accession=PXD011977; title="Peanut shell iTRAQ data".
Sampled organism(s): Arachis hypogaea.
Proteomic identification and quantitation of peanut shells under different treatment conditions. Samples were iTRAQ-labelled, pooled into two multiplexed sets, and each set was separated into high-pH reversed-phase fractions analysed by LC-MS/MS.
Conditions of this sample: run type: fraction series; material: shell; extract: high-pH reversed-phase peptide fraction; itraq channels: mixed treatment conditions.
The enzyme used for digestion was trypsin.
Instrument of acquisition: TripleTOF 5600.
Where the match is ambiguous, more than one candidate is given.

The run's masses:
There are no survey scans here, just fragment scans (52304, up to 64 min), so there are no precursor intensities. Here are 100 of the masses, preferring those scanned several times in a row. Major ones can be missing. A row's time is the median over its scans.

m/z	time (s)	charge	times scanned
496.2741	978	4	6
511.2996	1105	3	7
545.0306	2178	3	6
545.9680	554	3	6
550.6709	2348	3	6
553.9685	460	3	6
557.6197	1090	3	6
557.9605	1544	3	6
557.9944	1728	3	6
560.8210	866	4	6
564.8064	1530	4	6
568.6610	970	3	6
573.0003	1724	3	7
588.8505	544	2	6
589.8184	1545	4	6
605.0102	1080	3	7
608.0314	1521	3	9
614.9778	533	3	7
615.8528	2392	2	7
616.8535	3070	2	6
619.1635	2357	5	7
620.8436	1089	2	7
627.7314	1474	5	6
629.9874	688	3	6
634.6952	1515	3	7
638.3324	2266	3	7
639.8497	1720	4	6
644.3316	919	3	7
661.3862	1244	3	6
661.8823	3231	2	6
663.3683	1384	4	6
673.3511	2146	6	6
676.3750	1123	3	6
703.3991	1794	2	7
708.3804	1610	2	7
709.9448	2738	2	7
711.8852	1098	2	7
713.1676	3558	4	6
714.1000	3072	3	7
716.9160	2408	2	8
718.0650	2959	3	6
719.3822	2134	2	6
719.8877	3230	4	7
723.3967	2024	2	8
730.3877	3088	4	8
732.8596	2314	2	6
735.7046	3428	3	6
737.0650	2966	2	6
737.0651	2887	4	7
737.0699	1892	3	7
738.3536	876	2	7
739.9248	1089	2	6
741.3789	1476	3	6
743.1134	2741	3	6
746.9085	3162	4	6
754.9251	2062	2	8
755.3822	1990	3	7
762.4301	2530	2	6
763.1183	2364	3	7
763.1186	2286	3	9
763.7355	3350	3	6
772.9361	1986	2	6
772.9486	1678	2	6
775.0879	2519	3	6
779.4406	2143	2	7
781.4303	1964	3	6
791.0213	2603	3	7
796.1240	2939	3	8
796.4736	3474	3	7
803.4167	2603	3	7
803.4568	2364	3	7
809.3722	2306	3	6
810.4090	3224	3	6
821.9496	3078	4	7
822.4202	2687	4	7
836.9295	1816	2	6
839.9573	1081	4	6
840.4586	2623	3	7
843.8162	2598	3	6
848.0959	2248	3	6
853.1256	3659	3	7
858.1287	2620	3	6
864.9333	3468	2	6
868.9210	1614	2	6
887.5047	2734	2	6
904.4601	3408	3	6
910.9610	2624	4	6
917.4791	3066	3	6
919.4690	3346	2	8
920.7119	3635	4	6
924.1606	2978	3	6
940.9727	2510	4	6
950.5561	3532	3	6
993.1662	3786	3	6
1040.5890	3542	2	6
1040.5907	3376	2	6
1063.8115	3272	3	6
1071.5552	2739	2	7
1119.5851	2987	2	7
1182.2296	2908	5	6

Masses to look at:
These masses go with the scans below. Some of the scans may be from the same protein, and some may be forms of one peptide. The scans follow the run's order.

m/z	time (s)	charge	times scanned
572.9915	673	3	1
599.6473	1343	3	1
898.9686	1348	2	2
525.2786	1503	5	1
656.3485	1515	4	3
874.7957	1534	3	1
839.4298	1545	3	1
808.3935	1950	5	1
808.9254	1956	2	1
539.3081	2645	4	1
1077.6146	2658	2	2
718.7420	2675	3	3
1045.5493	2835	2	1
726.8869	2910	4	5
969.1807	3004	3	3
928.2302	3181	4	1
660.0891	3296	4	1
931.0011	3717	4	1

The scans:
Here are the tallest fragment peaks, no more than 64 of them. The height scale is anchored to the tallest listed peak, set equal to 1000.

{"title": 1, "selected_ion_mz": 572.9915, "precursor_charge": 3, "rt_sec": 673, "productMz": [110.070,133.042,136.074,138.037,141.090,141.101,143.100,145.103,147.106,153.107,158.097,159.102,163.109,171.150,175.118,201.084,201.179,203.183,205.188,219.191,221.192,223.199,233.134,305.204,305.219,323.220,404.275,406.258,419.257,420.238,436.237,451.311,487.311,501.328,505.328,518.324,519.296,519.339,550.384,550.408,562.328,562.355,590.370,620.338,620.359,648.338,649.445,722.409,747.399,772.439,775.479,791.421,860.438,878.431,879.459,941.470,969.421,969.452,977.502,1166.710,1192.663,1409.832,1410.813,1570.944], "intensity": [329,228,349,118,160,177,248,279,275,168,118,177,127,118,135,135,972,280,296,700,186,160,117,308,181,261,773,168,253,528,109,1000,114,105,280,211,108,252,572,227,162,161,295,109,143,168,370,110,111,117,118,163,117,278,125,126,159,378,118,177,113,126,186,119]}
Top hit: (+304.21)-VTGC(+57.02)SC(+57.02)VVVK(+304.21)
Match confidence: 0.99
Protein: 40S ribosomal protein S12 (Ahy_B09g094638, A0A444XBV0)
Assignments:
451.311	y1
550.384	y2
649.445	y3
404.275	b1
505.328	b2
562.355	b3
969.452	b6
648.338	y9-H2O++
487.311	b2-H2O
133.042	imm. C(cam)

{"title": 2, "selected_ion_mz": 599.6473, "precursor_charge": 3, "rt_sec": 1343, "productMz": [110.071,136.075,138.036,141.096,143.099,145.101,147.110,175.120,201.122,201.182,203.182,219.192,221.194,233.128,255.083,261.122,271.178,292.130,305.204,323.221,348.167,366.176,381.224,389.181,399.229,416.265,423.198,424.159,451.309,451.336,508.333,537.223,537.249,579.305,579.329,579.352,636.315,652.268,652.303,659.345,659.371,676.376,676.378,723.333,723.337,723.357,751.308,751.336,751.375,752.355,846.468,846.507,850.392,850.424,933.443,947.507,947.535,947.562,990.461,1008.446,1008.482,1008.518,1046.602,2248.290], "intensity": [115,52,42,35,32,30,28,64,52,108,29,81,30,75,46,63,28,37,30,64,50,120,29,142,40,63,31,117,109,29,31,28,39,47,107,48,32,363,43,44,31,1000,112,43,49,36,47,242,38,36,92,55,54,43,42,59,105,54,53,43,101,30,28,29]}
Top hit: DIHGNDVVTGIPYQIR
Match confidence: 0.99
Protein: Uncharacterized protein (Ahy_B05g074259, A0A444YYC7)
Assignments:
175.120	y1
416.265	y3
579.329	y4
676.378	y5
846.468	y7
947.535	y8
1046.602	y9
366.176	b3
423.198	b4
537.249	b5
652.268	b6
751.336	b7
850.392	b8
1008.482	b10
271.178	y2-NH3
399.229	y3-NH3
659.345	y5-NH3
348.167	b3-H2O
933.443	b9-H2O
990.461	b10-H2O
201.122	a2
233.128	internal PY-CO
261.122	internal PY
292.130	internal YQ
389.181	internal PYQ
424.159	internal HGND
110.071	imm. H
136.075	imm. Y

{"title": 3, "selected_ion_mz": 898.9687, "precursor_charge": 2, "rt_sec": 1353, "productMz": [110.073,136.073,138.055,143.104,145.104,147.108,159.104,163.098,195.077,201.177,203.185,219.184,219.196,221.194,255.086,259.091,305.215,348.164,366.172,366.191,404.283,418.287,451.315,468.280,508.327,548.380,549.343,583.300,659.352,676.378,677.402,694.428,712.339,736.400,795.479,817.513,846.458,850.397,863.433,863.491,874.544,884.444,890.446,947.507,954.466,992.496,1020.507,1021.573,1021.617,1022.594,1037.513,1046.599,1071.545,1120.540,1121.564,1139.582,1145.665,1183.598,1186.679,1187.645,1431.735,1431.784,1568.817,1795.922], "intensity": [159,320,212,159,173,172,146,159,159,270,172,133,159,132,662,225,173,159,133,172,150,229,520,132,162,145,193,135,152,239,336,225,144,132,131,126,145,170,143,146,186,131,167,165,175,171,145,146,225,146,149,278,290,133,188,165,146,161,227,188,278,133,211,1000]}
Same neutral mass as scan 2, in a different charge state and at about the same time. Recurring here: that scan's b3, b8, y5 and y9.
Top hit: DIHGNDVVTGIPYQIR
Match confidence: 0.70
Next best: another sequence or form (prob. 0.30)
Protein: Uncharacterized protein (Ahy_B05g074259, A0A444YYC7), if the peptide is right
Assignments:
676.378	y5
1046.599	y9
1145.665	y10
1431.735	y13
1568.817	y14
366.172	b3
850.397	b8
1121.564	b11
659.352	y5-NH3
348.164	b3-H2O
890.446	precursor-NH3++
110.073	imm. H

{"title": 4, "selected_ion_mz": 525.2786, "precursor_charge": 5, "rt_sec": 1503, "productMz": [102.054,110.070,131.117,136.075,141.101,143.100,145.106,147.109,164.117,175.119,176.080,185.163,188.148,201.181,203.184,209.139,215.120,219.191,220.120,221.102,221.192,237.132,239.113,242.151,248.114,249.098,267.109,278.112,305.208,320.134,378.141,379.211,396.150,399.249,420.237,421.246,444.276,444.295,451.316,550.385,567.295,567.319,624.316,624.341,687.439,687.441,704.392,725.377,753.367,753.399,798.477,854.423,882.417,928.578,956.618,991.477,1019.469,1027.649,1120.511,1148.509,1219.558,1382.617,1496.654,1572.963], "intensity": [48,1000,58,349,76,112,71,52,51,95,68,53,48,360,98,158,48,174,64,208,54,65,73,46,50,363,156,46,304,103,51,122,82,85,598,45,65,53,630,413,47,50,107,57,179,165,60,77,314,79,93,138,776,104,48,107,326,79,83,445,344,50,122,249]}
Top hit: (+304.21)-DFGEEHEAYNVVLQHVK(+304.21)
Match confidence: 0.99
Protein: 40S ribosomal protein S12 (Ahy_B09g094638, A0A444XBV0)
Assignments:
451.316	y1
550.385	y2
687.441	y3
928.578	y5
1027.649	y6
420.237	b1
753.367	b4
882.417	b5
1019.469	b6
1148.509	b7
1219.558	b8
1382.617	b9
1496.654	b10
798.477	y4-NH3
725.377	a4
991.477	a6
1120.511	a7
209.139	internal HV-CO
237.132	internal HV
239.113	internal EH-CO
242.151	internal LQ
249.098	internal EH-H2O
267.109	internal EH
278.112	internal YN
378.141	internal EEH-H2O
396.150	internal EEH
102.054	imm. E
110.070	imm. H
136.075	imm. Y

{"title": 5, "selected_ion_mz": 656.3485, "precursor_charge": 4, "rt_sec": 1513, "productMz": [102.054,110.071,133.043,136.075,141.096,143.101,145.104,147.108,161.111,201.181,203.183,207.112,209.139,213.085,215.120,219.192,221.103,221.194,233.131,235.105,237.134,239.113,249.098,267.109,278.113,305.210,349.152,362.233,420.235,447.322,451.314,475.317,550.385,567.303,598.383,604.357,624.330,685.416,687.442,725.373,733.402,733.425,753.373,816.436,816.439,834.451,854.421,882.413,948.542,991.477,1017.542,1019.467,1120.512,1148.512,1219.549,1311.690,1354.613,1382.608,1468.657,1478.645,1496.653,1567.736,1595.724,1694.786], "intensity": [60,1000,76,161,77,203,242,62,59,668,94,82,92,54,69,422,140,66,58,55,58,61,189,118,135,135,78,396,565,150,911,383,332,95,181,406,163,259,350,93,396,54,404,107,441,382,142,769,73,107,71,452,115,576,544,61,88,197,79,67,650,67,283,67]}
The same neutral mass as scan 4, in a different charge state and at about the same time. Recurring here: that scan's b6, b7, b8, b9, b10, y1, y2 and y3.
Top hit: (+304.21)-DFGEEHEAYNVVLQHVK(+304.21)
Match confidence: 0.99
Protein: 40S ribosomal protein S12 (Ahy_B09g094638, A0A444XBV0)
Assignments:
451.314	y1
550.385	y2
687.442	y3
420.235	b1
567.303	b2
624.330	b3
753.373	b4
882.413	b5
1019.467	b6
1148.512	b7
1219.549	b8
1382.608	b9
1496.653	b10
1595.724	b11
1694.786	b12
1478.645	b10-H2O
725.373	a4
854.421	a5
991.477	a6
1120.512	a7
1354.613	a9
1468.657	a10
1567.736	a11
1311.690	precursor++
207.112	internal AY-CO
209.139	internal HV-CO
235.105	internal AY
237.134	internal HV
239.113	internal EH-CO
249.098	internal EH-H2O
267.109	internal EH
278.113	internal YN
349.152	internal AYN
102.054	imm. E
110.071	imm. H
136.075	imm. Y
305.210	intact tag

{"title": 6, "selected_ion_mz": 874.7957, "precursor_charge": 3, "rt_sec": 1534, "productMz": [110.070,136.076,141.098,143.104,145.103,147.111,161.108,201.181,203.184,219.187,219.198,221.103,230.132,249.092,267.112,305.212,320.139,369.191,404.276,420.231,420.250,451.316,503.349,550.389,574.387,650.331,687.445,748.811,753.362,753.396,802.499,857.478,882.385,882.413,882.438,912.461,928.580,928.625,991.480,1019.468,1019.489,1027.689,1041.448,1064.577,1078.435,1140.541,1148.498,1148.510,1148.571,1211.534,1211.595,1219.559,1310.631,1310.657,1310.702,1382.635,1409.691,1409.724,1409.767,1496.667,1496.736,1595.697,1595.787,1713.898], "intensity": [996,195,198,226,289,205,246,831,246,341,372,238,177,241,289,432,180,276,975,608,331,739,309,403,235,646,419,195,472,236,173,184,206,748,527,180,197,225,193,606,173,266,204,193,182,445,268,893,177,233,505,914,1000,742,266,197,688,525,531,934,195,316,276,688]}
Same neutral mass as scan 5, in a different charge state and at about the same time. The peaks in common include scan 5's b7, b8, b9, b10, b11, y1, y2 and y3.
Top hit: (+304.21)-DFGEEHEAYNVVLQHVK(+304.21)
Match confidence: 0.99
Protein: 40S ribosomal protein S12 (Ahy_B09g094638, A0A444XBV0)
Assignments:
451.316	y1
550.389	y2
687.445	y3
928.580	y5
420.231	b1
753.362	b4
882.413	b5
1019.468	b6
1148.510	b7
1219.559	b8
1382.635	b9
1496.667	b10
1595.697	b11
110.070	imm. H
136.076	imm. Y
305.212	intact tag

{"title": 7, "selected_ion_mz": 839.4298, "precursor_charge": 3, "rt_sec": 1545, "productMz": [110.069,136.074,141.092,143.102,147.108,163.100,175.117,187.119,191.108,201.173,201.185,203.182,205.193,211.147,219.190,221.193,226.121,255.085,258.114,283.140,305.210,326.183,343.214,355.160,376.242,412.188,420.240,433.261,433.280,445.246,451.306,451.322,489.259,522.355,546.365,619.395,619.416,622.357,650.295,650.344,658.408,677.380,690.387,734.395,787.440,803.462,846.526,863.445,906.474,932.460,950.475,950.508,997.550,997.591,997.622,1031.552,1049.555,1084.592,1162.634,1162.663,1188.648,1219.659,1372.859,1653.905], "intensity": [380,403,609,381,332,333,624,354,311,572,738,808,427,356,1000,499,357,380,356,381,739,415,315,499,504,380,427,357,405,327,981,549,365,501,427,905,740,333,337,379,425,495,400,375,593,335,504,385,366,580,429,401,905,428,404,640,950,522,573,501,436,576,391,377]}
Top hit: (+304.21)-ANC(+57.02)PSAGGNANLSPLETLTPAR isolated at M+1
Match confidence: 0.25
Next best: (+304.21)-ANC(+57.02)PSAGGN(+0.98)ANLSPLETLTPAR (prob. 0.10); (+304.21)-AN(+0.98)C(+57.02)PSAGGNANLSPLETLTPAR (prob. 0.05); another sequence or form (prob. 0.60)
Either deamidation, or the instrument picked a heavier isotope.
Protein: Peroxidase (Ahy_A08g039956, A0A445BYE3), if the peptide is right
Assignments under the best match:
175.117	y1
343.214	y3
787.440	y7
997.550	y9
1084.592	y10
376.242	b1
326.183	y3-NH3
305.210	intact tag

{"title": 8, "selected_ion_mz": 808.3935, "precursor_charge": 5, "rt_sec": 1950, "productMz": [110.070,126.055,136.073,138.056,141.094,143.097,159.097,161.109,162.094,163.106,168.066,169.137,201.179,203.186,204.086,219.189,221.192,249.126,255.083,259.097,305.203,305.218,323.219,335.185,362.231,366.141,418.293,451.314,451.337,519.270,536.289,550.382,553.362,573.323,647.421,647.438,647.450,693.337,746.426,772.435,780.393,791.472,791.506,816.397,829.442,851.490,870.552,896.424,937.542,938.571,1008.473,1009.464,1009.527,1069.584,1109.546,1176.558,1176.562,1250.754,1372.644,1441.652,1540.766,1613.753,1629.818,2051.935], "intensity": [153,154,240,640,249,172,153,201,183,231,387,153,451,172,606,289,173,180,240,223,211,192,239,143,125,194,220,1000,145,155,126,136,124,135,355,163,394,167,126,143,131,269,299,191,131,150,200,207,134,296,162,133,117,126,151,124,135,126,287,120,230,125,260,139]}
Top hit: unknown

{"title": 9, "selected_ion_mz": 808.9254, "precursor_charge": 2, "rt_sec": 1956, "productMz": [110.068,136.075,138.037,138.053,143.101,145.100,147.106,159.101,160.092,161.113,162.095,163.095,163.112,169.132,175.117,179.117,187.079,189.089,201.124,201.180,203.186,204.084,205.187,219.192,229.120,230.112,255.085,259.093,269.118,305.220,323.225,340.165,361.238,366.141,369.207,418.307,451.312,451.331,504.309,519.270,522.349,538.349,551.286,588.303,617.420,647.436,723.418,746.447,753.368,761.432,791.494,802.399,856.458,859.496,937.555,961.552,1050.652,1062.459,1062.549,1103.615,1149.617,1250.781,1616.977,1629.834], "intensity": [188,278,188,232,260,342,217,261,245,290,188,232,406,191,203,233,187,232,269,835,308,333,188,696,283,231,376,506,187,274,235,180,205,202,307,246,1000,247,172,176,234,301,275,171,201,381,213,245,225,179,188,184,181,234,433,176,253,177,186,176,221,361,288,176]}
Top hit: unknown

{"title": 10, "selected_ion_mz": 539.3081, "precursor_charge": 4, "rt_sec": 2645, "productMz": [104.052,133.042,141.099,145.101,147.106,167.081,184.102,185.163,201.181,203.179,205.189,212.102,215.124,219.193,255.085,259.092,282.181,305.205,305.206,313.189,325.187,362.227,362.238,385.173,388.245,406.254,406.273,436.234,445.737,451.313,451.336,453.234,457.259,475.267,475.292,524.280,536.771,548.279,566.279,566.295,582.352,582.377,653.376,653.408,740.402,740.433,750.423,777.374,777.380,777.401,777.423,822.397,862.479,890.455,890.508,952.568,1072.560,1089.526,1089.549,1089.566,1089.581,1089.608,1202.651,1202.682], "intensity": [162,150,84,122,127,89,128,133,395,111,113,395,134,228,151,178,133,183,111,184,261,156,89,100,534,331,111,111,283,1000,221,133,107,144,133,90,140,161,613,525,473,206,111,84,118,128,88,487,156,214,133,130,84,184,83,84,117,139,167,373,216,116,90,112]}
Top hit: (+304.21)-TC(+57.02)PNLQAIVLSAMK(+304.21)
Match confidence: 0.99
Protein: Peroxidase (Ahy_A08g039956, A0A445BYE3)
Assignments:
451.313	y1
582.352	y2
653.408	y3
740.433	y4
952.568	y6
406.254	b1
566.295	b2
777.380	b4
890.455	b5
1089.566	b7
1202.651	b8
548.279	b2-H2O
1072.560	b7-NH3
325.187	internal PNL
524.280	internal PNLQA
104.052	imm. M
133.042	imm. C(cam)

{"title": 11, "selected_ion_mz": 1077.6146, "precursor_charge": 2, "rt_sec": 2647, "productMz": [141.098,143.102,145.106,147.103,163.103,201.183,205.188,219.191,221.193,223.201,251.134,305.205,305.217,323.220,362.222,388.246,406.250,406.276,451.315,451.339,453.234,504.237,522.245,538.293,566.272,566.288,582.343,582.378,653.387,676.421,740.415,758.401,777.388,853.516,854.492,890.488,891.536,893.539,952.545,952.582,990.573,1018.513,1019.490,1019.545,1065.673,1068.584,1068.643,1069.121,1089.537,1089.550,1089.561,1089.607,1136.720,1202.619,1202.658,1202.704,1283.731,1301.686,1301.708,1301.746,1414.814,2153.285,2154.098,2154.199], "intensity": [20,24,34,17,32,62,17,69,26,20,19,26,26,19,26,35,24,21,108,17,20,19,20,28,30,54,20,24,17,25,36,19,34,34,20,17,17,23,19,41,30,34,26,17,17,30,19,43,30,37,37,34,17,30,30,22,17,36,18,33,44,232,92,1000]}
The same neutral mass as scan 10, at another charge and at about the same time. The peaks in common include that scan's b2, b4, b7, b8, y1 and y6.
Top hit: (+304.21)-TC(+57.02)PNLQAIVLSAMK(+304.21)
Match confidence: 0.99
Protein: Peroxidase (Ahy_A08g039956, A0A445BYE3)
Assignments:
451.315	y1
653.387	y3
740.415	y4
853.516	y5
952.582	y6
1065.673	y7
1136.720	y8
566.288	b2
777.388	b4
890.488	b5
1018.513	b6
1089.561	b7
1202.658	b8
1301.708	b9
1414.814	b10
1283.731	b9-H2O
538.293	a2
1069.121	precursor-NH3++

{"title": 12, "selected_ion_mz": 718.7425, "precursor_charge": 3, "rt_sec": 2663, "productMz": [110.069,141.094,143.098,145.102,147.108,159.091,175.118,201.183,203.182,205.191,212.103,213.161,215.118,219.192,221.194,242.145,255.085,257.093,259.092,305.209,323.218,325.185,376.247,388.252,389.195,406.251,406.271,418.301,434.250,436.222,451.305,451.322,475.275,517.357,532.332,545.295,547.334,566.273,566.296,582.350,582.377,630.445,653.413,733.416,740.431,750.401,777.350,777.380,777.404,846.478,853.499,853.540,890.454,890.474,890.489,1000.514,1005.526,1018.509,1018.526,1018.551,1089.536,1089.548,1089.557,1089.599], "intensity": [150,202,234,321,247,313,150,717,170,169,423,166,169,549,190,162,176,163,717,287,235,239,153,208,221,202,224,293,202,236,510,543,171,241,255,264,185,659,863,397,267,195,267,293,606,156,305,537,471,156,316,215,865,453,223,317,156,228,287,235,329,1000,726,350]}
Same neutral mass as scan 10, at another charge and at about the same time. Recurring here: that scan's b2, b4, b5, b7, y1, y2 and y4.
Top hit: (+304.21)-TC(+57.02)PNLQAIVLSAMK(+304.21)
Match confidence: 0.99
Protein: Peroxidase (Ahy_A08g039956, A0A445BYE3)
Assignments:
451.322	y1
582.350	y2
740.431	y4
853.499	y5
566.296	b2
777.380	b4
890.474	b5
1018.526	b6
1089.557	b7
1000.514	b6-H2O
325.185	internal PNL
305.209	intact tag

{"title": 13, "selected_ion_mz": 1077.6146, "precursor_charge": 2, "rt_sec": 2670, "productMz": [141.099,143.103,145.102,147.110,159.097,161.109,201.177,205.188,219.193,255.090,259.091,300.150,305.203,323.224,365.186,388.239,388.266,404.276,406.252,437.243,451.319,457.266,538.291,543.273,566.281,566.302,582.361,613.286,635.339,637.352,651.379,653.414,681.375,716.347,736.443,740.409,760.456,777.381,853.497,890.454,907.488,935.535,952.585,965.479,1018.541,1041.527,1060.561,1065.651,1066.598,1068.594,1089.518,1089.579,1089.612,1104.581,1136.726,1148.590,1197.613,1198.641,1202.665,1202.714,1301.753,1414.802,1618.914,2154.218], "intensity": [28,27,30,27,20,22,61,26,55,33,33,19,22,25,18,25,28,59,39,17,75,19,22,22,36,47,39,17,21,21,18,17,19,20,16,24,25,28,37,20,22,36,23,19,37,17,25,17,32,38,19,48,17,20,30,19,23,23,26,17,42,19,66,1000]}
Same precursor as scan 11 and at about the same time. The peaks in common include scan 11's b4, b7, b8, b10, y1, y5, y6 and y7.
Top hit: (+304.21)-TC(+57.02)PNLQAIVLSAMK(+304.21)
Match confidence: 0.99
Protein: Peroxidase (Ahy_A08g039956, A0A445BYE3)
Assignments:
451.319	y1
582.361	y2
853.497	y5
952.585	y6
1065.651	y7
566.281	b2
777.381	b4
890.454	b5
1018.541	b6
1089.579	b7
1202.665	b8
1414.802	b10
538.291	a2
635.339	a3
1068.594	precursor-H2O++
2154.218	precursor

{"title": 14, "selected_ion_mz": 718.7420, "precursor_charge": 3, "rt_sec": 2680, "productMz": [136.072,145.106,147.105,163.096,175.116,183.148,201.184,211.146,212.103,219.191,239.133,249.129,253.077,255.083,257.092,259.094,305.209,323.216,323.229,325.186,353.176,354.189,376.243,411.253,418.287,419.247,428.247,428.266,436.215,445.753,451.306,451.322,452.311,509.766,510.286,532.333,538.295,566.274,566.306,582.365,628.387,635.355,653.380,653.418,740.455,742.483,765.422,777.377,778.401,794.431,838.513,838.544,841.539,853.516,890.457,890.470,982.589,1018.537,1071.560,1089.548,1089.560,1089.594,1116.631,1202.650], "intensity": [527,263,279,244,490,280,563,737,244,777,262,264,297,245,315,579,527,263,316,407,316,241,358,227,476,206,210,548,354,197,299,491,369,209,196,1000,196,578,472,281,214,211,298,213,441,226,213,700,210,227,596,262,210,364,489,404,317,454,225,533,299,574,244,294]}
Same neutral mass as scan 10, in a different charge state. Shared peaks include scan 10's b4, b5, b7, b8, y1 and y2.
Top hit: (+304.21)-TC(+57.02)PNLQAIVLSAMK(+304.21)
Match confidence: 0.99
Protein: Peroxidase (Ahy_A08g039956, A0A445BYE3)
Assignments:
451.322	y1
582.365	y2
853.516	y5
777.377	b4
890.470	b5
1018.537	b6
1089.560	b7
1202.650	b8
1071.560	b7-H2O
538.295	a2
635.355	a3

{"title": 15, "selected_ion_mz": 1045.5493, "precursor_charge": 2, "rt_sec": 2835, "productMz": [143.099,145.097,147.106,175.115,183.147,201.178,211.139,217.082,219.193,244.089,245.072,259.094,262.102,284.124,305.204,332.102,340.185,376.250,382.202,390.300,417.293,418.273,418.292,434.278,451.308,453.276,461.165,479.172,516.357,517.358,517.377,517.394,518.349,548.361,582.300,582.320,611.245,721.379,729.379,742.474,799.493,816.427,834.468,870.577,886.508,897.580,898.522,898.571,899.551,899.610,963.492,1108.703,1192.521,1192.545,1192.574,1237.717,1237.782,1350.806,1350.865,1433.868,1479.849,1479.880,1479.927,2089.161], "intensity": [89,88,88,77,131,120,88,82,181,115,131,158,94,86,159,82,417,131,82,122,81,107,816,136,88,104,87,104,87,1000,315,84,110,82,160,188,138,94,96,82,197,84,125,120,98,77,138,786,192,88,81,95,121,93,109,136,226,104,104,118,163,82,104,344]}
Top hit: (+304.21)-IVPQGVPLEIEFSDEN
Match confidence: 0.99
Protein: Uncharacterized protein (Ahy_B05g074259, A0A444YYC7)
Assignments:
262.102	y2
1192.545	y10
418.292	b1
517.358	b2
742.474	b4
799.493	b5
898.571	b6
1108.703	b8
1350.806	b10
1479.880	b11
244.089	y2-H2O
245.072	y2-NH3
390.300	a1
340.185	internal PLE
479.172	internal EFSD
729.379	internal PLEIEF

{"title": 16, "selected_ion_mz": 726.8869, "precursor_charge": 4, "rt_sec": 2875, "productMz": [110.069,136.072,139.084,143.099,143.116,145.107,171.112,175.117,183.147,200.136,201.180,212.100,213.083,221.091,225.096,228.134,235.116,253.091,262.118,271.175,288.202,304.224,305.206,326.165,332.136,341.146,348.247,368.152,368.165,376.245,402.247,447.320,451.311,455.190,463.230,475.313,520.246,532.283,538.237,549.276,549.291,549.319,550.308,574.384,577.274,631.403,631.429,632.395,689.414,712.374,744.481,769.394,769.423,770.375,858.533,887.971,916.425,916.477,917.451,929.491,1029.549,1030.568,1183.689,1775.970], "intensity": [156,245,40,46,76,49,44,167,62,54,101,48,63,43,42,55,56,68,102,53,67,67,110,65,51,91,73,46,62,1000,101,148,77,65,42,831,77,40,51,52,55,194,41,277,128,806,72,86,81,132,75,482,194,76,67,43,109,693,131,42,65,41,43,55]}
Top hit: (+304.21)-AVVGIGGPLDHPDQNTLFGYFNIR
Match confidence: 0.99
Protein: Uncharacterized protein (Ahy_B05g074259, A0A444YYC7)
Assignments:
175.117	y1
288.202	y2
402.247	y3
549.319	y4
712.374	y5
769.394	y6
916.477	y7
1029.549	y8
376.245	b1
475.313	b2
574.384	b3
631.403	b4
744.481	b5
858.533	b7
1183.689	b10
887.971	b15++
271.175	y2-NH3
532.283	y4-NH3
929.491	b16-H2O++
348.247	a1
447.320	a2
143.116	internal GI-CO
171.112	internal GI
212.100	internal GGP
221.091	internal GY
225.096	internal DH-CO
228.134	internal NI
235.116	internal HP
253.091	internal DH
262.118	internal FN
341.146	internal PDQ
463.230	internal PLDH
110.069	imm. H
136.072	imm. Y

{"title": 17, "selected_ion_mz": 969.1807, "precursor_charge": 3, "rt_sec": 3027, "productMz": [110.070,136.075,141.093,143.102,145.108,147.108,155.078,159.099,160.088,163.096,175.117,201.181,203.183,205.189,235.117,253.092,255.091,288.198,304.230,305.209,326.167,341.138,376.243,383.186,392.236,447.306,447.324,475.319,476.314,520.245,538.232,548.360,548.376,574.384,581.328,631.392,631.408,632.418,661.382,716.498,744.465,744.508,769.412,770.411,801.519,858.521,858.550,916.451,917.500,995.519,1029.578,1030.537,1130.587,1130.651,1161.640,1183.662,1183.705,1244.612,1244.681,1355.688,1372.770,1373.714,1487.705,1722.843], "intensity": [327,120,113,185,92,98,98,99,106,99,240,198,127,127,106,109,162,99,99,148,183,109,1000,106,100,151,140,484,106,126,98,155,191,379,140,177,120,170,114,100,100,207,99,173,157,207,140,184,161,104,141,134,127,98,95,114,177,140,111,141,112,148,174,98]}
Top hit: (+304.21)-AVVGIGGPLDHPDQNTLFGYFNIR isolated at M+1
Match confidence: 0.85
Next best: another sequence or form (prob. 0.15)
Protein: Uncharacterized protein (Ahy_B05g074259, A0A444YYC7)
Assignments:
175.117	y1
288.198	y2
769.412	y6
916.451	y7
1130.587	y9
1244.612	y10
1487.705	y12
376.243	b1
475.319	b2
574.384	b3
631.408	b4
801.519	b6
858.521	b7
1183.705	b10
1355.688	y11-NH3
447.324	a2
155.078	internal GP
235.117	internal HP
253.092	internal DH
326.167	internal PLD
383.186	internal GPLD
110.070	imm. H
136.075	imm. Y
305.209	intact tag
770.411	y6 M+1

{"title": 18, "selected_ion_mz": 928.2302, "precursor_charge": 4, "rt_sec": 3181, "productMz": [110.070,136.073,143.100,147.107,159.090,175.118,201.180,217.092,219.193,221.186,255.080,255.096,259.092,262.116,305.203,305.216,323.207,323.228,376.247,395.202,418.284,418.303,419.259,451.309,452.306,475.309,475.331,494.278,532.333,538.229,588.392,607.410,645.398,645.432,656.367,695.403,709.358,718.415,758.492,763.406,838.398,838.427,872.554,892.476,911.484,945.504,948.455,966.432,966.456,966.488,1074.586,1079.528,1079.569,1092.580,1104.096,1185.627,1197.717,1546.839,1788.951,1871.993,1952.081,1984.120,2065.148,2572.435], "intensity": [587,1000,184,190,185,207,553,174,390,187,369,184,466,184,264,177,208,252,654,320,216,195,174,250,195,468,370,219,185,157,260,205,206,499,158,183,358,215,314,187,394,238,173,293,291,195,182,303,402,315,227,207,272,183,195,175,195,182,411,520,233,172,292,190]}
Top hit: (+304.21)-AVLGIGGPLDHPDQNTLFGYFNIQESQVGYR
Match confidence: 0.99
Protein: a variant or close relative of Uncharacterized protein (Ahy_B05g074259, A0A444YYC7)
Assignments:
175.118	y1
395.202	y3
494.278	y4
709.358	y6
838.398	y7
966.456	y8
1079.528	y9
376.247	b1
475.309	b2
588.392	b3
645.432	b4
872.554	b7
1197.717	b10
1546.839	b13
1788.951	b15
945.504	b16++
1104.096	b19++
1185.627	b20++
948.455	y8-H2O
1871.993	b16-H2O
262.116	internal FN
110.070	imm. H
136.073	imm. Y

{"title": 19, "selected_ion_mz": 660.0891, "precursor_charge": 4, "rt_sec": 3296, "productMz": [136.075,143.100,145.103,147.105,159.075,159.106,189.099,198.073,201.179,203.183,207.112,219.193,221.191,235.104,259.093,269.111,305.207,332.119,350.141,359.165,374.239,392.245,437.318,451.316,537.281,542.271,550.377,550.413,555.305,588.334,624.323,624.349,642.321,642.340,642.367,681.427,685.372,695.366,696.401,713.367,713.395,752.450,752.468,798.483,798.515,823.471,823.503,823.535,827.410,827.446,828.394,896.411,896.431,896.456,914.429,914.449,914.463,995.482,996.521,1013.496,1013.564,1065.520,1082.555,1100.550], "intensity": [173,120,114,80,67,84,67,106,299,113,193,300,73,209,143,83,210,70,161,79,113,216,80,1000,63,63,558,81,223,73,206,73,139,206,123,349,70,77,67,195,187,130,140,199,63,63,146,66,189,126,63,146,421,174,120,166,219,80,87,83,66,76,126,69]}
Top hit: (+304.21)-SYSANSVSFFSDFAAAMVK(+304.21)
Match confidence: 0.99
Protein: Peroxidase (Ahy_A08g039956, A0A445BYE3)
Assignments:
451.316	y1
550.377	y2
681.427	y3
752.468	y4
823.503	y5
392.245	b1
555.305	b2
642.340	b3
713.367	b4
827.410	b5
914.449	b6
1100.550	b8
624.323	b3-H2O
695.366	b4-H2O
896.431	b6-H2O
1082.555	b8-H2O
159.075	internal SA
136.075	imm. Y

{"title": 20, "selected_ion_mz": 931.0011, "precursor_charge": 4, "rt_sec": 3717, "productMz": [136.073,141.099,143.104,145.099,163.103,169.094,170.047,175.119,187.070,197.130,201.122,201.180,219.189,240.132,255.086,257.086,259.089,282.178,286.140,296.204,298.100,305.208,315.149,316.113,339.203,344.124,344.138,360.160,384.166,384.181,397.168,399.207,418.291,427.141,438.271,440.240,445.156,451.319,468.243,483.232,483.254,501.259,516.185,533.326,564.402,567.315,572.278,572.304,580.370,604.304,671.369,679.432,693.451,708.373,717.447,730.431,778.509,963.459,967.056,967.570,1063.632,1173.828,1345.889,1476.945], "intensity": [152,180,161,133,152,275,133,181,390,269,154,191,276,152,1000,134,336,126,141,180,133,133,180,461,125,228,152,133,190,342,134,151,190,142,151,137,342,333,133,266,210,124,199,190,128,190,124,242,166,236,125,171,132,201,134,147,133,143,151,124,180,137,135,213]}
Top hit: (+42.01)-SGEEAPVVAAEPAAPAIGEPMDIMTALQLVLRK(+304.21)
Match confidence: 0.90
Protein: 40S ribosomal protein S12 (Ahy_B09g094638, A0A444XBV0)
Assignments:
451.319	y1
1345.889	y9
1476.945	y10
967.056	y14++
187.070	b2
316.113	b3
445.156	b4
516.185	b5
298.100	b3-H2O
427.141	b4-H2O

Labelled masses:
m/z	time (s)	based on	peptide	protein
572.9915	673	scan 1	(+304.21)-VTGC(+57.02)SC(+57.02)VVVK(+304.21)	40S ribosomal protein S12 (A0A444XBV0)
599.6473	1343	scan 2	DIHGNDVVTGIPYQIR	Uncharacterized protein (A0A444YYC7)
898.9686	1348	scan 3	DIHGNDVVTGIPYQIR (uncertain)	Uncharacterized protein (A0A444YYC7), if the peptide is right
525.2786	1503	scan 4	(+304.21)-DFGEEHEAYNVVLQHVK(+304.21)	40S ribosomal protein S12 (A0A444XBV0)
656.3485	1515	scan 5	(+304.21)-DFGEEHEAYNVVLQHVK(+304.21)	40S ribosomal protein S12 (A0A444XBV0)
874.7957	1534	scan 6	(+304.21)-DFGEEHEAYNVVLQHVK(+304.21)	40S ribosomal protein S12 (A0A444XBV0)
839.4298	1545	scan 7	(+304.21)-ANC(+57.02)PSAGGNANLSPLETLTPAR isolated at M+1 (only a guess)	Peroxidase (A0A445BYE3), if the peptide is right
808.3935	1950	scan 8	unknown	-
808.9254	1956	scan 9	unknown	-
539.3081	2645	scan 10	(+304.21)-TC(+57.02)PNLQAIVLSAMK(+304.21)	Peroxidase (A0A445BYE3)
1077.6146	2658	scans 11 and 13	(+304.21)-TC(+57.02)PNLQAIVLSAMK(+304.21)	Peroxidase (A0A445BYE3)
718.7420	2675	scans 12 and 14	(+304.21)-TC(+57.02)PNLQAIVLSAMK(+304.21)	Peroxidase (A0A445BYE3)
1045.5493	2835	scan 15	(+304.21)-IVPQGVPLEIEFSDEN	Uncharacterized protein (A0A444YYC7)
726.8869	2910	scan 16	(+304.21)-AVVGIGGPLDHPDQNTLFGYFNIR	Uncharacterized protein (A0A444YYC7)
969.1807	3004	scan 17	(+304.21)-AVVGIGGPLDHPDQNTLFGYFNIR isolated at M+1	Uncharacterized protein (A0A444YYC7)
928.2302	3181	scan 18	(+304.21)-AVLGIGGPLDHPDQNTLFGYFNIQESQVGYR	a variant or close relative of Uncharacterized protein (A0A444YYC7)
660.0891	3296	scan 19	(+304.21)-SYSANSVSFFSDFAAAMVK(+304.21)	Peroxidase (A0A445BYE3)
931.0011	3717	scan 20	(+42.01)-SGEEAPVVAAEPAAPAIGEPMDIMTALQLVLRK(+304.21)	40S ribosomal protein S12 (A0A444XBV0)

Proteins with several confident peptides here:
- Scans 1, 4, 5, 6 and 20: 3 peptides of 40S ribosomal protein S12 (Ahy_B09g094638, A0A444XBV0). These scans cover residues 2-34 and 113-139 of its 141 residues.
- Scans 2, 15, 16, 17 and 18: 4 peptides of Uncharacterized protein (Ahy_B05g074259, A0A444YYC7) or of its close relatives. Scan 3 may belong here too.
- Scans 10, 11, 12, 13, 14 and 19: 2 peptides of Peroxidase (Ahy_A08g039956, A0A445BYE3). These scans cover residues 39-52 and 283-301 of its 323 residues. Scan 7 may belong here too.